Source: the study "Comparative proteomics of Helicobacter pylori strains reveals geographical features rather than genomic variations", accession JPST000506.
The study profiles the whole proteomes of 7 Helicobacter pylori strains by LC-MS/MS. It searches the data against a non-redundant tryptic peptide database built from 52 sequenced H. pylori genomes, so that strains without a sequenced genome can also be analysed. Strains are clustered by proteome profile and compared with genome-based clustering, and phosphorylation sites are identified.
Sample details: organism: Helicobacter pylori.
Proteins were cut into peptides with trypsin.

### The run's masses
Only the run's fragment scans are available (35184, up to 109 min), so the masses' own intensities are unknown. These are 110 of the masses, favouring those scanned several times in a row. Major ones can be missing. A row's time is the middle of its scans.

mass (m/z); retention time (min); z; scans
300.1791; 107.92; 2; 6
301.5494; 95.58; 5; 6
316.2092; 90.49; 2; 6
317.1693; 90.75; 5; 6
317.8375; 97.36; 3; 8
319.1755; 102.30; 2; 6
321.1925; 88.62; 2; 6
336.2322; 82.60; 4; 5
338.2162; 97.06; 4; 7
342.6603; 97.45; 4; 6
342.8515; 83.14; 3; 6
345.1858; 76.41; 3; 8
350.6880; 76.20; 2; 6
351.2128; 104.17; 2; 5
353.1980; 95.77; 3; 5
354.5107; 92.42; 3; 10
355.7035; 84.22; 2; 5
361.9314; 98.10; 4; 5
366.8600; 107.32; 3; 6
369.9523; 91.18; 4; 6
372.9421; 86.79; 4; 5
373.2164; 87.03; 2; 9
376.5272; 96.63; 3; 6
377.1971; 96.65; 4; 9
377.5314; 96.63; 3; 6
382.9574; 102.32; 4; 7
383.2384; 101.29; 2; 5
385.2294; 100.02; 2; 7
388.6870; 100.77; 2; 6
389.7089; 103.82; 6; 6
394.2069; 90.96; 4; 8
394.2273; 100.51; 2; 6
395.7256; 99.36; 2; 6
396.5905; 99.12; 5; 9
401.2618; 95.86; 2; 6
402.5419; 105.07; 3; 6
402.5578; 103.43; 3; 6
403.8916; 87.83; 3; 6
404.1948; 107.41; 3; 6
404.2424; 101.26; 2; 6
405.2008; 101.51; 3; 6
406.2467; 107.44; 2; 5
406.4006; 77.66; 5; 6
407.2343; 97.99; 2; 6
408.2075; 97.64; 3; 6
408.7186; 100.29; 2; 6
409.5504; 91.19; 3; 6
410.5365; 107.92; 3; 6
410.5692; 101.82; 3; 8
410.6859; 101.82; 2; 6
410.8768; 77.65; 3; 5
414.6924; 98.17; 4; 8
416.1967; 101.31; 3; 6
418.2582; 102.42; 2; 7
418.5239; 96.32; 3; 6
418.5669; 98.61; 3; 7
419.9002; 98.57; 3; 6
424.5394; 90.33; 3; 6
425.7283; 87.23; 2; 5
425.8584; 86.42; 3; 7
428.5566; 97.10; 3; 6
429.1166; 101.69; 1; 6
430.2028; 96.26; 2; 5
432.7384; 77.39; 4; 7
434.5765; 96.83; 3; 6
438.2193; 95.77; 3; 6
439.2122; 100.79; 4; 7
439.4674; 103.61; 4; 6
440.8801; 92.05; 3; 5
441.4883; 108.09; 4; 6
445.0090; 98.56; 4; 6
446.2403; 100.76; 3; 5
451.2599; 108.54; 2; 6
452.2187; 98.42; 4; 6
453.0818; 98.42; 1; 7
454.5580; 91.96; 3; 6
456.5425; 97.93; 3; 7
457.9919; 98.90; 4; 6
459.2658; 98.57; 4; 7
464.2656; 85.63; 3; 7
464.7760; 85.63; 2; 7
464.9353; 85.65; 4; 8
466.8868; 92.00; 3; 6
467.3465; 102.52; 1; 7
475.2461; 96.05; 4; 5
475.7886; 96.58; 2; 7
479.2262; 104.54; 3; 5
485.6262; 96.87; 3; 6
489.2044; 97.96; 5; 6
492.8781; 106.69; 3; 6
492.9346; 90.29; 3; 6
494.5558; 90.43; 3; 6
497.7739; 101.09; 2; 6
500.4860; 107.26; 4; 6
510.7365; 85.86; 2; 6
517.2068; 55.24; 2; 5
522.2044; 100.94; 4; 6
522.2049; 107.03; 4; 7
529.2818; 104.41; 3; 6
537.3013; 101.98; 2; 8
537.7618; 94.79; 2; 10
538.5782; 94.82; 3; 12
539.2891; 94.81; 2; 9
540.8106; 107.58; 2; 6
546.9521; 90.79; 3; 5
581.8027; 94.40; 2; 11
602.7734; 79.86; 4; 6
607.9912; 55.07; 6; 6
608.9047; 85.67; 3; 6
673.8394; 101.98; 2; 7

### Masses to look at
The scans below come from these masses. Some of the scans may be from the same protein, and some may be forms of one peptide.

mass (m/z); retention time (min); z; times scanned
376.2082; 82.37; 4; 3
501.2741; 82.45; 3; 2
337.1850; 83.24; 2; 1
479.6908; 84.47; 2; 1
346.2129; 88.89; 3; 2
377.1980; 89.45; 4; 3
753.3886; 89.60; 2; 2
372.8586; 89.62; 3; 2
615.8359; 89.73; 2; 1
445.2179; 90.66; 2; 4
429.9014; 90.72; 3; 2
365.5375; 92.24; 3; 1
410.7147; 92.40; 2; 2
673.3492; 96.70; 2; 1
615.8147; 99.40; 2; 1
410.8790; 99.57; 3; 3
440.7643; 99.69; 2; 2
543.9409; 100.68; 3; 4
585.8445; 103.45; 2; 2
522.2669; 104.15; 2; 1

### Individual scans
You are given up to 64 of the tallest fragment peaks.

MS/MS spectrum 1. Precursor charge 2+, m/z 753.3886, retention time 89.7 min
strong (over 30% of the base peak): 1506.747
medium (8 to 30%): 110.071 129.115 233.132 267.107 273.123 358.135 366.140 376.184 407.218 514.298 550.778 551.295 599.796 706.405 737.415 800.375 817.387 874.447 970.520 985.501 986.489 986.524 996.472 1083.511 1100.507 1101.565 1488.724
Peak identities:
* 407.218 = y3 +PYK
* 706.405 = y6 +GKN
* 273.123 = b3 +ANS
* 800.375 = b7
* 985.501 = b9 +GK
* 817.387 = y7-18
* 129.115 = immonium R
* 986.489 = b9 M+1
Proposed peptides:
* ANSLREEGKNPYK - strong, 90%

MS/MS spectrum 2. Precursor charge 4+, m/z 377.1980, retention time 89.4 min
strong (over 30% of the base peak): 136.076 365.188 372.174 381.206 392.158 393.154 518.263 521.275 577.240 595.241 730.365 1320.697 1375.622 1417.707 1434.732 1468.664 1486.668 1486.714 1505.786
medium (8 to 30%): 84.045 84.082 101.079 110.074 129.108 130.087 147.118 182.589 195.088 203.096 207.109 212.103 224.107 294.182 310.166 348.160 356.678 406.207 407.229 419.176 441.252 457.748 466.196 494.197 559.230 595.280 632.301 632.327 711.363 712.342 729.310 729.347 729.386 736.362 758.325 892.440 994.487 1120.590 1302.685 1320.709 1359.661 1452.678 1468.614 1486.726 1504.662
Peak identities:
* 147.118 = y1 +K
* 407.229 = y3 +PY
* 521.275 = y4 +N
* 1120.590 = y9
* 1320.697 = y11 +SL
* 1434.732 = y12 +N
* 1359.661 = b12
* 130.087 = y1-17
* 632.327 = y5-17
* 1302.685 = y11-18
* 1417.707 = y12-17
* 1505.786 = precursor
* 84.045 = immonium E-18
* 84.082 = immonium K-17
* 136.076 = immonium Y
Proposed peptides:
* ANSLREEGKNPYK - strong, 90%

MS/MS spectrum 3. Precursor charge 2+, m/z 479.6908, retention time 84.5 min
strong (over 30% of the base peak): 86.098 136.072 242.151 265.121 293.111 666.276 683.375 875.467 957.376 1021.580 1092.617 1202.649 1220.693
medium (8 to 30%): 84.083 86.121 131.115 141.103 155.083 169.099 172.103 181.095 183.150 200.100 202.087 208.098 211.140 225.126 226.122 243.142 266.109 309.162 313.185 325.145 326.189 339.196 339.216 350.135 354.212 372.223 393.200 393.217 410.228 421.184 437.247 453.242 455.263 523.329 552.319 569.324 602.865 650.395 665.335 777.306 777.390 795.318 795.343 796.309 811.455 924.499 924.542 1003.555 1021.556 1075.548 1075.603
Peak identities:
* 421.184 = y3 +C(+57.02)NK
* 666.276 = y6 +GMG
* 795.318 = y7 +E
* 293.111 = b2 +YE
* 350.135 = b3 +G
* 243.142 = y2-18
* 777.306 = y7-18
* 136.072 = a1
* 265.121 = a2
* 84.083 = immonium K-17
* 796.309 = y7 M+1
Proposed peptides:
* YEGMGC(+57.02)NK - very strong, 99%

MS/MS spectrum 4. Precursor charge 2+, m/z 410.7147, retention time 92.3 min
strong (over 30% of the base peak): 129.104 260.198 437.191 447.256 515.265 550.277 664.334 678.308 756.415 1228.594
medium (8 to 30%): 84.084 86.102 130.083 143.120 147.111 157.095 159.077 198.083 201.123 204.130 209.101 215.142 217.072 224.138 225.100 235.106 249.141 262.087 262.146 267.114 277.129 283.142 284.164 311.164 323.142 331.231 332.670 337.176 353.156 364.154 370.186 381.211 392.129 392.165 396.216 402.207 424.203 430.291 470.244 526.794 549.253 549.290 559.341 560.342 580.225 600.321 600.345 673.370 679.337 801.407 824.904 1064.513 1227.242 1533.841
Peak identities:
* 147.111 = y1 +K
* 260.198 = y2 +L
* 331.231 = y3 +A
* 430.291 = y4 +V
* 559.341 = y5 +E
* 673.370 = y6 +N
* 262.087 = b2 +M(+15.99)N
* 129.104 = y1-18
* 130.083 = y1-17
* 198.083 = b2-64
* 402.207 = precursor-17(2+)
Proposed peptides:
* M(+15.99)NEVALK - strong, 90%

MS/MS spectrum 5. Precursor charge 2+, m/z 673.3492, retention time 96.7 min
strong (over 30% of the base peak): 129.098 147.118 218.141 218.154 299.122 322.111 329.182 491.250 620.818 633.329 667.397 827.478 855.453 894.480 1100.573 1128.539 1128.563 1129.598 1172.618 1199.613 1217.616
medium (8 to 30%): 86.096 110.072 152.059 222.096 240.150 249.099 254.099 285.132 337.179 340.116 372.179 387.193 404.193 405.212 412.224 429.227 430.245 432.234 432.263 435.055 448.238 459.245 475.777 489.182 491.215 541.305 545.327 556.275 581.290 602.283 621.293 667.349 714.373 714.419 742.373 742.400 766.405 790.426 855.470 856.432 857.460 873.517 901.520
Peak identities:
* 147.118 = y1 +K
* 218.154 = y2 +A
* 491.250 = y5 +SGE
* 790.426 = y8 +SVI
* 556.275 = b5
* 742.373 = b7 +SV
* 855.470 = b8 +I
* 1128.563 = b11 +SGE
* 1199.613 = b12 +A
* 329.182 = y3-18
* 387.193 = y4-17
* 430.245 = y9-18(2+)
* 827.478 = a8
* 1100.573 = a11
* 86.096 = immonium L/I
Proposed peptides:
* TNRPSSVISGEAK - strong, 90%

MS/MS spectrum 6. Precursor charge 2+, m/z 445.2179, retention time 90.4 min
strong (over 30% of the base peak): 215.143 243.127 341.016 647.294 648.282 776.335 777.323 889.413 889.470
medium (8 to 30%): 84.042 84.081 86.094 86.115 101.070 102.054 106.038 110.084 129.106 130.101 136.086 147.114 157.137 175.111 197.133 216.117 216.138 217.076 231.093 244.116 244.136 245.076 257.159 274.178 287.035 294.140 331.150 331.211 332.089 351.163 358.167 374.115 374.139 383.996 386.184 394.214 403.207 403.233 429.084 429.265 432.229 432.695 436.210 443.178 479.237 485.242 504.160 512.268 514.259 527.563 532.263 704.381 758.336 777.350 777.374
Peak identities:
* 175.111 = y1 +R
* 274.178 = y2 +V
* 403.233 = y3 +E
* 532.263 = y4 +E
* 647.294 = y5 +D
* 776.335 = y6 +E
* 243.127 = b2 +LE
* 358.167 = b3 +D
* 257.159 = y2-17
* 514.259 = y4-18
* 758.336 = y6-18
* 215.143 = a2
* 436.210 = precursor-18(2+)
* 889.413 = precursor
* 374.115 = internal EDE
* 84.042 = immonium E-18
* 86.094 = immonium L/I
* 102.054 = immonium E
* 777.350 = y6 M+1
Proposed peptides:
* LEDEEVR - very strong, 99%

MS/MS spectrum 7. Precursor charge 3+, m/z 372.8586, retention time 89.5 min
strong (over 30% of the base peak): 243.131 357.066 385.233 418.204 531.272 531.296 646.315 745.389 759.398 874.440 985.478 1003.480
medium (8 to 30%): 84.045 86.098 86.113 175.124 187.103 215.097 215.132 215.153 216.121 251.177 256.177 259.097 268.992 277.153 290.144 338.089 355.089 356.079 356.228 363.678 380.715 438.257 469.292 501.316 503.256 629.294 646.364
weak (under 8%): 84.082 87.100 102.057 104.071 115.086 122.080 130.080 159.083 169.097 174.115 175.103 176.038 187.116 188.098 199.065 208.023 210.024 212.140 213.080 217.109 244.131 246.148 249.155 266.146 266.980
Relative to scan 6, the neutral mass is about 227.13 Da heavier. Recurring here: that scan's b2. Shifted by that mass: scan 6's y2 to 501.316 (y4 here), y4 to 759.398 (y6 here), y5 to 874.440 (y7 here), y6 to 1003.480 (y8 here).
Peak identities:
* 175.124 = y1 +R
* 246.148 = y2 +A
* 501.316 = y4 +VR
* 759.398 = y6 +EE
* 874.440 = y7 +D
* 1003.480 = y8 +E
* 243.131 = b2 +LE
* 385.233 = y3-17
* 985.478 = y8-18
* 215.132 = a2
* 84.045 = immonium E-18
* 86.098 = immonium L/I
* 102.057 = immonium E
* 87.100 = immonium L/I M+1
* 244.131 = b2 M+1
Proposed peptides:
* LEDEEVRAR - moderate, 80%
* something unlisted - very weak, 20%

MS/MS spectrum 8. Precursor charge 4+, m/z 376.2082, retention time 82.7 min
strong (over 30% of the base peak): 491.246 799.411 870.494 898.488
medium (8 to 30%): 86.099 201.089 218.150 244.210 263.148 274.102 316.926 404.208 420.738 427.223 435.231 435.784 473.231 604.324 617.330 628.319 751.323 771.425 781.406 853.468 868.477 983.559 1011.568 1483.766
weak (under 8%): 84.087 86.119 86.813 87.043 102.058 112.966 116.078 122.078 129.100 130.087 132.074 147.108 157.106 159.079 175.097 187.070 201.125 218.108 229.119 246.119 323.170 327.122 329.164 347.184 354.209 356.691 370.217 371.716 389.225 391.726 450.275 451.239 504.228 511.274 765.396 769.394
Relative to scan 5, this peptide measures about 156.12 Da heavier. The peaks in common include scan 5's y2 and y5. Shifted by that mass: scan 5's b7 to 898.488 (b8 here), b8 to 1011.568 (b9 here).
Peak identities:
* 147.108 = y1 +K
* 218.150 = y2 +A
* 347.184 = y3 +E
* 404.208 = y4 +G
* 491.246 = y5 +S
* 246.119 = y5(2+)
* 604.324 = y6 +I
* 356.691 = b6(2+)
* 799.411 = b7 +S
* 898.488 = b8 +V
* 1011.568 = b9 +I
* 129.100 = y1-18
* 130.087 = y1-17
* 201.125 = y2-17
* 473.231 = y5-18
* 511.274 = b4-17
* 781.406 = b7-18
* 771.425 = a7
* 983.559 = a9
* 371.716 = precursor-18(4+)
* 187.070 = internal GE
* 201.089 = internal EA
* 274.102 = internal SGE
* 86.099 = immonium L/I
Proposed peptides:
* RTNRPSSVISGEAK - very strong, 99%

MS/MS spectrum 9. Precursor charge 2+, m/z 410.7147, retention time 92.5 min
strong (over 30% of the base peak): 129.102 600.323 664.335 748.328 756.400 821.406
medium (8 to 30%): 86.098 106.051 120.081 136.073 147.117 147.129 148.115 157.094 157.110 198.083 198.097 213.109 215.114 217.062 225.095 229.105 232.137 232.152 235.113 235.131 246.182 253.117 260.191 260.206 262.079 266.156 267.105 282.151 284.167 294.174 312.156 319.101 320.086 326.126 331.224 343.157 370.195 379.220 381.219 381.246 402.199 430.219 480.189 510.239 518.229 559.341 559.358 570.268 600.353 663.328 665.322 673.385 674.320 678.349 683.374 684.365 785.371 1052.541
Same precursor as scan 4 and at about the same time. Recurring here: scan 4's y1, y2, y3, y5 and y6.
Peak identities:
* 147.117 = y1 +K
* 260.191 = y2 +L
* 331.224 = y3 +A
* 559.341 = y5 +EV
* 673.385 = y6 +N
* 262.079 = b2 +M(+15.99)N
* 674.320 = b6
* 129.102 = y1-18
* 198.083 = b2-64
* 402.199 = precursor-17(2+)
* 86.098 = immonium L/I
Proposed peptides:
* M(+15.99)NEVALK - very strong, 98%

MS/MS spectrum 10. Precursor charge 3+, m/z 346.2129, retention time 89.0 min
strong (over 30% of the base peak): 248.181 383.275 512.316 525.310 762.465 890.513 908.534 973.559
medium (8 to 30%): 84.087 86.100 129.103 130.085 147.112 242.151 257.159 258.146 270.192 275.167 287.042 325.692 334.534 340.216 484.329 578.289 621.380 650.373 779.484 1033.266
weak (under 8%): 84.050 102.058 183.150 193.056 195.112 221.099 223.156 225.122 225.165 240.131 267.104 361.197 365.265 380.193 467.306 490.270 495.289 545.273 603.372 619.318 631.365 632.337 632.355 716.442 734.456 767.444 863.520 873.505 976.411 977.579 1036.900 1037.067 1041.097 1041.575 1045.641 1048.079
Peak identities:
* 147.112 = y1 +K
* 275.167 = y2 +Q
* 525.310 = y4 +HI
* 767.444 = y6 +LE
* 270.192 = b2 +RI
* 383.275 = b3 +L
* 512.316 = b4 +E
* 762.465 = b6 +HI
* 890.513 = b7 +Q
* 129.103 = y1-18
* 130.085 = y1-17
* 257.159 = y2-18
* 258.146 = y2-17
* 365.265 = b3-18
* 495.289 = b4-17
* 631.365 = b5-18
* 632.355 = b5-17
* 873.505 = b7-17
* 484.329 = a4
* 734.456 = a6
* 340.216 = precursor-18(3+)
* 242.151 = internal IQ
* 267.104 = internal EH
* 380.193 = internal LEH
Proposed peptides:
* RILEHIQK - very strong, 99%

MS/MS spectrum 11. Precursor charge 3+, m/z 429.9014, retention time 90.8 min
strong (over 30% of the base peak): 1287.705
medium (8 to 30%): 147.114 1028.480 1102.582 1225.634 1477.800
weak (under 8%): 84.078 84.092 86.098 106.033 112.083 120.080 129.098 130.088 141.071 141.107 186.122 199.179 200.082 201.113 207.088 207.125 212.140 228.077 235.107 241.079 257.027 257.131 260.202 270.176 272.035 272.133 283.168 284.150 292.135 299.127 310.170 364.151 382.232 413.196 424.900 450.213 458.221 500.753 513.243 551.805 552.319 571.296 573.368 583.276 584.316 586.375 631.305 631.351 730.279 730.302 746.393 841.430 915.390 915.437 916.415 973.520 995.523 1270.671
Peak identities:
* 147.114 = y1 +K
* 260.202 = y2 +L
* 573.368 = y5 +AEI
* 973.520 = y8 +ERD
* 1102.582 = y9 +E
* 551.805 = y9(2+)
* 186.122 = b1 +(+57.02)-K
* 915.437 = b7
* 458.221 = b7(2+)
* 1028.480 = b8 +I
* 571.296 = b9(2+) +L
* 130.088 = y1-17
* 583.276 = b4-17
* 292.135 = b4-17(2+)
* 1287.705 = precursor
* 86.098 = immonium L/I
Proposed peptides:
* (+57.02)-KEERDAEILK - weak, 55%
* K(+57.02)EERDAEILK - very weak, 30%
The peaks do not settle the modification site.

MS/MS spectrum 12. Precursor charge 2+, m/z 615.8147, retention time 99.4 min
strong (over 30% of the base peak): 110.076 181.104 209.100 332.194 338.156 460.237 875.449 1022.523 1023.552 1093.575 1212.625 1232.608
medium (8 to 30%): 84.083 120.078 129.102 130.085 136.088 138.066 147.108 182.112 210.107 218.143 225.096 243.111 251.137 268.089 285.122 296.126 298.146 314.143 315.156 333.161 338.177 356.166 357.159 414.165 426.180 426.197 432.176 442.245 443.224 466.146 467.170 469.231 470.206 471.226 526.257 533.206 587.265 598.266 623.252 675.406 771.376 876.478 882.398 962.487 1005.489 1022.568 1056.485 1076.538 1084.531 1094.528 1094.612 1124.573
Peak identities:
* 147.108 = y1 +K
* 218.143 = y2 +A
* 332.194 = y3 +N
* 460.237 = y4 +Q
* 875.449 = y8
* 1022.523 = y9 +F
* 1093.575 = y10 +A
* 209.100 = b2 +HA
* 356.166 = b3 +F
* 470.206 = b4 +N
* 771.376 = b7 +STI
* 1084.531 = b10 +QNA
* 129.102 = y1-18
* 130.085 = y1-17
* 315.156 = y3-17
* 443.224 = y4-17
* 1005.489 = y9-17
* 1076.538 = y10-17
* 338.156 = b3-18
* 882.398 = b8-17
* 181.104 = a2
* 314.143 = internal QNA
* 84.083 = immonium K-17
* 120.078 = immonium F
* 210.107 = b2 M+1
Proposed peptides:
* HAFNSTIQNAK - very strong, 99%

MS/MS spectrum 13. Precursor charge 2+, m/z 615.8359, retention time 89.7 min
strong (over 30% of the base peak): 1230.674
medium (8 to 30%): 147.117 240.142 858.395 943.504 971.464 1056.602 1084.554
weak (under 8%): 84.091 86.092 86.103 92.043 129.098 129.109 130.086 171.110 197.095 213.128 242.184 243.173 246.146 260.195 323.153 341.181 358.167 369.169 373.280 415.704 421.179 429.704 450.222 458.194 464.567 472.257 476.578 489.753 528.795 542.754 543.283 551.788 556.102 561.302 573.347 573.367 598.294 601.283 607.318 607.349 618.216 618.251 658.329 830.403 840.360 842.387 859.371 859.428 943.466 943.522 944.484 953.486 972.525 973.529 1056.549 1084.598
Peak identities:
* 147.117 = y1 +K
* 260.195 = y2 +L
* 373.280 = y3 +I
* 573.367 = y5 +AE
* 973.529 = y8 +ERD
* 551.788 = y9(2+) +E
* 543.283 = b4
* 658.329 = b5 +D
* 858.395 = b7 +AE
* 429.704 = b7(2+)
* 971.464 = b8 +I
* 1084.554 = b9 +L
* 130.086 = y1-17
* 242.184 = y2-18
* 243.173 = y2-17
* 240.142 = b2-18
* 369.169 = b3-18
* 840.360 = b7-18
* 421.179 = b7-17(2+)
* 953.486 = b8-18
* 830.403 = a7
* 607.318 = precursor-17(2+)
* 1230.674 = precursor
Proposed peptides:
* KEERDAEILK - very strong, 99%

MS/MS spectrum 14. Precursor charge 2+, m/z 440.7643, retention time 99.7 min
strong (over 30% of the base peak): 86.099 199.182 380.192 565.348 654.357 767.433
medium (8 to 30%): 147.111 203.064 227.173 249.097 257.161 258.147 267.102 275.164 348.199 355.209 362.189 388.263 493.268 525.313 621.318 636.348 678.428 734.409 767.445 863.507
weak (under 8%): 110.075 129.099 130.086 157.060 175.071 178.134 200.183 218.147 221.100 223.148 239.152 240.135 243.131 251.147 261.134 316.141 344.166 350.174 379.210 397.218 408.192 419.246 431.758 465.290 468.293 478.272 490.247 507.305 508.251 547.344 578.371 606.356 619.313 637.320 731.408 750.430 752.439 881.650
Compared with scan 10, the neutral mass is about 156.10 Da lighter. The peaks in common include scan 10's y1, y2, y4 and y6. Shifted by that mass: that scan's b3 to 227.173 (b2 here), b6 to 606.356 (b5 here), b7 to 734.409 (b6 here).
Peak identities:
* 147.111 = y1 +K
* 275.164 = y2 +Q
* 388.263 = y3 +I
* 525.313 = y4 +H
* 654.357 = y5 +E
* 767.445 = y6 +L
* 227.173 = b2 +IL
* 493.268 = b4 +EH
* 606.356 = b5 +I
* 734.409 = b6 +Q
* 129.099 = y1-18
* 130.086 = y1-17
* 257.161 = y2-18
* 258.147 = y2-17
* 507.305 = y4-18
* 636.348 = y5-18
* 637.320 = y5-17
* 750.430 = y6-17
* 199.182 = a2
* 431.758 = precursor-18(2+)
* 243.131 = internal LE
* 249.097 = internal EH-18
* 251.147 = internal HI
* 267.102 = internal EH
* 379.210 = internal HIQ
* 380.192 = internal LEH
* 508.251 = internal EHIQ
* 86.099 = immonium L/I
* 200.183 = a2 M+1
Proposed peptides:
* ILEHIQK - moderate, 70%
* LLEHIQK - very weak, 25%
Leucine and isoleucine cannot be told apart here.
Likely interfering peptide: SDIPLHAK (2+, m/z 440.75): b2 203.064, y2 218.147, y3 355.209, y4 468.293, y5 565.348, y6 678.428

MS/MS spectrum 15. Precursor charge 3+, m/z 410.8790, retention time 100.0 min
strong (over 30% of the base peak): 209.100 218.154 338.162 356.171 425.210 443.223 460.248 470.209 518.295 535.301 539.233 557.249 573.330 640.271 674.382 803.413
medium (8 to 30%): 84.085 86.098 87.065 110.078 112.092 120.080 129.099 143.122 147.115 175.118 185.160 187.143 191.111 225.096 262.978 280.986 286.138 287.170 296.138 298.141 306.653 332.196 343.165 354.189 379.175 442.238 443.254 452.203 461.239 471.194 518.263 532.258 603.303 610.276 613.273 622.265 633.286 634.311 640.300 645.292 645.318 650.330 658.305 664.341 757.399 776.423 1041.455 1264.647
The same neutral mass as scan 12, at another charge. The peaks in common include that scan's b2, b3, b4, y3 and y4.
Peak identities:
* 147.115 = y1 +K
* 218.154 = y2 +A
* 332.196 = y3 +N
* 460.248 = y4 +Q
* 573.330 = y5 +I
* 287.170 = y5(2+)
* 674.382 = y6 +T
* 209.100 = b2 +HA
* 356.171 = b3 +F
* 470.209 = b4 +N
* 557.249 = b5 +S
* 658.305 = b6 +T
* 129.099 = y1-18
* 442.238 = y4-18
* 443.223 = y4-17
* 338.162 = b3-18
* 452.203 = b4-18
* 539.233 = b5-18
* 640.271 = b6-18
* 86.098 = immonium L/I
* 120.080 = immonium F
Proposed peptides:
* HAFNSTIQNAK - very strong, 99%

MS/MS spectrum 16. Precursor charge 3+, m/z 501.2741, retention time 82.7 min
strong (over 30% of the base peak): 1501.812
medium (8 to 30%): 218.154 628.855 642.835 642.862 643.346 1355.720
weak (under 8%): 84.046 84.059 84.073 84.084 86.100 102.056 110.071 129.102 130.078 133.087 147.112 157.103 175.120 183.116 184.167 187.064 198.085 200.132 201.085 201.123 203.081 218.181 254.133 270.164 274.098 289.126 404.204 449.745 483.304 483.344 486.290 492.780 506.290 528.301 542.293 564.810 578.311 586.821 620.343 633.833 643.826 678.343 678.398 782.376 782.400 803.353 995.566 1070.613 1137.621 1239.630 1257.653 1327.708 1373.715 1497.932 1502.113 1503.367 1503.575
The same neutral mass as scan 8, at another charge and at about the same time. The peaks in common include scan 8's y1, y2 and y4.
Peak identities:
* 147.112 = y1 +K
* 218.154 = y2 +A
* 404.204 = y4 +GE
* 528.301 = b4
* 449.745 = b8(2+)
* 506.290 = b9(2+) +I
* 578.311 = b11(2+) +SG
* 642.835 = b12(2+) +E
* 1355.720 = b13 +A
* 678.343 = b13(2+)
* 129.102 = y1-18
* 201.123 = y2-17
* 1327.708 = y13-18
* 782.400 = b7-17
* 1137.621 = b11-18
* 633.833 = b12-18(2+)
* 1501.812 = precursor
* 274.098 = internal SGE
* 84.046 = immonium E-18
* 84.084 = immonium K-17
* 102.056 = immonium E
* 643.346 = b12(2+) M+1
Proposed peptides:
* RTNRPSSVISGEAK - very strong, 99%

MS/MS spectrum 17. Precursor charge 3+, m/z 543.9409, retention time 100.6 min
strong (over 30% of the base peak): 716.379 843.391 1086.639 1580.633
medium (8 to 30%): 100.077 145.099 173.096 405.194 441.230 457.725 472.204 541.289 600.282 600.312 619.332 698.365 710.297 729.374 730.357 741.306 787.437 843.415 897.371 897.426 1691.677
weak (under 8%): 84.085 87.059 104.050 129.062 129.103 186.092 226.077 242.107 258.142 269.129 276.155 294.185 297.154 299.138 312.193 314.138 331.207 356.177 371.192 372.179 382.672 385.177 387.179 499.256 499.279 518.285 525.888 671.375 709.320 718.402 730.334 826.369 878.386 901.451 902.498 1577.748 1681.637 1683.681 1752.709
Peak identities:
* 276.155 = y2 +EK
* 405.194 = y3 +E
* 518.285 = y4 +L
* 619.332 = y5 +T
* 716.379 = y6 +P
* 787.437 = y7 +A
* 901.451 = y8 +N
* 499.256 = b5
* 600.312 = b6 +T
* 729.374 = b7 +E
* 843.391 = b8 +N
* 457.725 = b9(2+) +A
* 129.103 = y1-18
* 258.142 = y2-18
* 387.179 = y3-18
* 698.365 = y6-18
* 297.154 = b3-17
* 356.177 = b7-18(2+)
* 826.369 = b8-17
* 897.426 = b9-17
* 294.185 = internal PTL-18
* 312.193 = internal PTL
* 372.179 = internal LEE
* 441.230 = internal PTLE
Proposed peptides:
* KANQGTENAPTLEEK - very strong, 99%

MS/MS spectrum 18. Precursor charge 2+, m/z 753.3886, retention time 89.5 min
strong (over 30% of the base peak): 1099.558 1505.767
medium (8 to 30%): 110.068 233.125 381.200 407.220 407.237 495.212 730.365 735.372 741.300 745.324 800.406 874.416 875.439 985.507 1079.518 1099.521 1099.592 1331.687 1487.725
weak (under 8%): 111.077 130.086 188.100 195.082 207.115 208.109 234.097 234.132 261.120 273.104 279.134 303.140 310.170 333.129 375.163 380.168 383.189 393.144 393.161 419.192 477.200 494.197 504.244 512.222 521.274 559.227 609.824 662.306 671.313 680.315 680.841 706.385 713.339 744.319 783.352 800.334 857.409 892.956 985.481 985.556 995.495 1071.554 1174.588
Peak identities:
* 310.170 = y2 +YK
* 407.237 = y3 +P
* 521.274 = y4 +N
* 706.385 = y6 +GK
* 800.406 = b7
* 857.409 = b8 +G
* 985.507 = b9 +K
* 1099.558 = b10 +N
* 680.315 = b12(2+) +PY
* 130.086 = y1-17
* 504.244 = y4-17
* 783.352 = b7-17
* 671.313 = b12-18(2+)
* 1071.554 = a10
* 1505.767 = precursor
Proposed peptides:
* ANSLREEGKNPYK - very strong, 99%

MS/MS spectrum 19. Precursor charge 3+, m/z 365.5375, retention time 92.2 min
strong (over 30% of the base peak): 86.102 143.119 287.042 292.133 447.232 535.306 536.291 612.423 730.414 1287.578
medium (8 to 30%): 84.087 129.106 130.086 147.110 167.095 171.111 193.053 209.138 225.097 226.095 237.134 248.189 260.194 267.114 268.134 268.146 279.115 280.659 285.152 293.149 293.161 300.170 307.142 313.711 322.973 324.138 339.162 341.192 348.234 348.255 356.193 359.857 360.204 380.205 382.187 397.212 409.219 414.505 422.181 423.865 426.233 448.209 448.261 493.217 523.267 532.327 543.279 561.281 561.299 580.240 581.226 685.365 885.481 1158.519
Peak identities:
* 147.110 = y1 +K
* 535.306 = y4 +PH(+57.02)P
* 268.146 = y4(2+)
* 300.170 = b3 +KGN
* 447.232 = b4 +F
* 280.659 = b5(2+) +I
* 426.233 = b7(2+) +PH(+57.02)
* 130.086 = y1-17
* 543.279 = b5-17
* 359.857 = precursor-17(3+)
Proposed peptides:
* KGNFIPH(+57.02)PK - weak, 40%
* something unlisted - weak, 60%

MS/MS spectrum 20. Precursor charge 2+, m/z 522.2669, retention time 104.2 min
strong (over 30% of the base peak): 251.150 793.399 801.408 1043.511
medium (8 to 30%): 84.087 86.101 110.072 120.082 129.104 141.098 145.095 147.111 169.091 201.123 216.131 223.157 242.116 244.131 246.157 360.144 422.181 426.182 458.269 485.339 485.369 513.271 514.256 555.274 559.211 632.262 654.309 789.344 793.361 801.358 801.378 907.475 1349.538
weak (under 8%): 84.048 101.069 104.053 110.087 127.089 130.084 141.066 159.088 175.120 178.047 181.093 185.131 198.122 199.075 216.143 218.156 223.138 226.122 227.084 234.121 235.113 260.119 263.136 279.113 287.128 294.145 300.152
Peak identities:
* 147.111 = y1 +K
* 218.156 = y2 +A
* 793.399 = y7
* 251.150 = b2 +HL
* 129.104 = y1-18
* 130.084 = y1-17
* 201.123 = y2-17
* 223.157 = a2
* 513.271 = precursor-18(2+)
* 110.072 = immonium H
Proposed peptides:
* HLSSWTNAK - strong, 90%

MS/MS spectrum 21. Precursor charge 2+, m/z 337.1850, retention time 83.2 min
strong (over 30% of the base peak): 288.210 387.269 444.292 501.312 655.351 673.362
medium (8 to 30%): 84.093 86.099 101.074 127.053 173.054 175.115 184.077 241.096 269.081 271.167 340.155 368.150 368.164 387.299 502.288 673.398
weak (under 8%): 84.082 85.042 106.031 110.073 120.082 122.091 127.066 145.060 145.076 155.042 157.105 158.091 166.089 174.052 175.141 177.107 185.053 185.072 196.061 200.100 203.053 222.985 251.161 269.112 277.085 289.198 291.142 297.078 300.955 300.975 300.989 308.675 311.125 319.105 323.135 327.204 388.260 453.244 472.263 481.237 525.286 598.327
Peak identities:
* 175.115 = y1 +R
* 288.210 = y2 +L
* 387.269 = y3 +V
* 444.292 = y4 +G
* 501.312 = y5 +G
* 251.161 = y5(2+)
* 308.675 = y6(2+) +D
* 173.054 = b2 +GD
* 157.105 = y1-18
* 158.091 = y1-17
* 271.167 = y2-17
* 598.327 = y6-18
* 155.042 = b2-18
* 269.081 = b4-18
* 368.150 = b5-18
* 481.237 = b6-18
* 145.060 = a2
* 673.362 = precursor
* 327.204 = internal GGVL
* 86.099 = immonium L/I
Proposed peptides:
* GDGGVLR - very strong, 99%

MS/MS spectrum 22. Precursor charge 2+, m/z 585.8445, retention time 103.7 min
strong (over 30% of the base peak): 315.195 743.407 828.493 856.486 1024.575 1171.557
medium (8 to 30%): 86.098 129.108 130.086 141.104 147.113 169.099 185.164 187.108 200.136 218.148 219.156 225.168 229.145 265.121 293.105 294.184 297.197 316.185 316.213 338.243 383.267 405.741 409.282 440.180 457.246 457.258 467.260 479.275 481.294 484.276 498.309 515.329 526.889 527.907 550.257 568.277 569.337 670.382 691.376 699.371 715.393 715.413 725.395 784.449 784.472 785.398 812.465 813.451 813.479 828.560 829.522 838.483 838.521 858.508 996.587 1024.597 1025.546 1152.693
Peak identities:
* 147.113 = y1 +K
* 218.148 = y2 +A
* 315.195 = y3 +P
* 484.276 = b4
* 743.407 = b7 +GTT
* 856.486 = b8 +I
* 1024.575 = b10 +PA
* 130.086 = y1-17
* 200.136 = y2-18
* 670.382 = y7-17
* 467.260 = b4-17
* 725.395 = b7-18
* 838.483 = b8-18
* 185.164 = a2
* 715.413 = a7
* 828.493 = a8
* 996.587 = a10
* 316.185 = internal TTI
* 86.098 = immonium L/I
* 219.156 = y2 M+1
Proposed peptides:
* VIDRGTTIPAK - very strong, 99%

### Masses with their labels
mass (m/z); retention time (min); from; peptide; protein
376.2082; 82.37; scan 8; RTNRPSSVISGEAK; accD
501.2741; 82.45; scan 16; RTNRPSSVISGEAK; accD
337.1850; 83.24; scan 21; GDGGVLR; frdA
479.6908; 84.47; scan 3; YEGMGC(+57.02)NK; Catalase-related peroxidase (A0A7K1P2E8)
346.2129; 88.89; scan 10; RILEHIQK; frdA
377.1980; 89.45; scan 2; ANSLREEGKNPYK; a variant or close relative of lysS
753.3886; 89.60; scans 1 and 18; ANSLREEGKNPYK; a variant or close relative of lysS
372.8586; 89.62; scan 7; LEDEEVRAR (uncertain); frdA, if the peptide is right
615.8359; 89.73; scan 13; KEERDAEILK; frdA
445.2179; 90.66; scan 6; LEDEEVR; frdA
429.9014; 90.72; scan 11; (+57.02)-KEERDAEILK (site uncertain); frdA
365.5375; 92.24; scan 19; KGNFIPH(+57.02)PK (only a guess); frdA, if the peptide is right
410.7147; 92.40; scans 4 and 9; M(+15.99)NEVALK; dapD
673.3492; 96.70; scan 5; TNRPSSVISGEAK; accD
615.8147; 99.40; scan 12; HAFNSTIQNAK; Beta-(1,3)-galactyltransferase (H6VYV0)
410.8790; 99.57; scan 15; HAFNSTIQNAK; Beta-(1,3)-galactyltransferase (H6VYV0)
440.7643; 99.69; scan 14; ILEHIQK (I or L uncertain); frdA
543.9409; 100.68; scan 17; KANQGTENAPTLEEK; pgbA
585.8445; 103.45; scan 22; VIDRGTTIPAK; dnaK
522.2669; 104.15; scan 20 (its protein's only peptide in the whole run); HLSSWTNAK; nadD (rests on one peptide)

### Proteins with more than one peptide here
- Scans 5, 8 and 16: 2 peptides of Acetyl-coenzyme A carboxylase carboxyl transferase subunit beta (accD, A0A2T6VQ98). These scans cover residues 105-118 of its 289 residues.
- Scans 6, 10, 11, 13, 14 and 21: 5 peptides of Fumarate reductase flavoprotein subunit (frdA, O06913). These scans cover residues 274-280, 307-314, 636-645 and 680-686 of its 714 residues. Scans 7 and 19 may belong here too.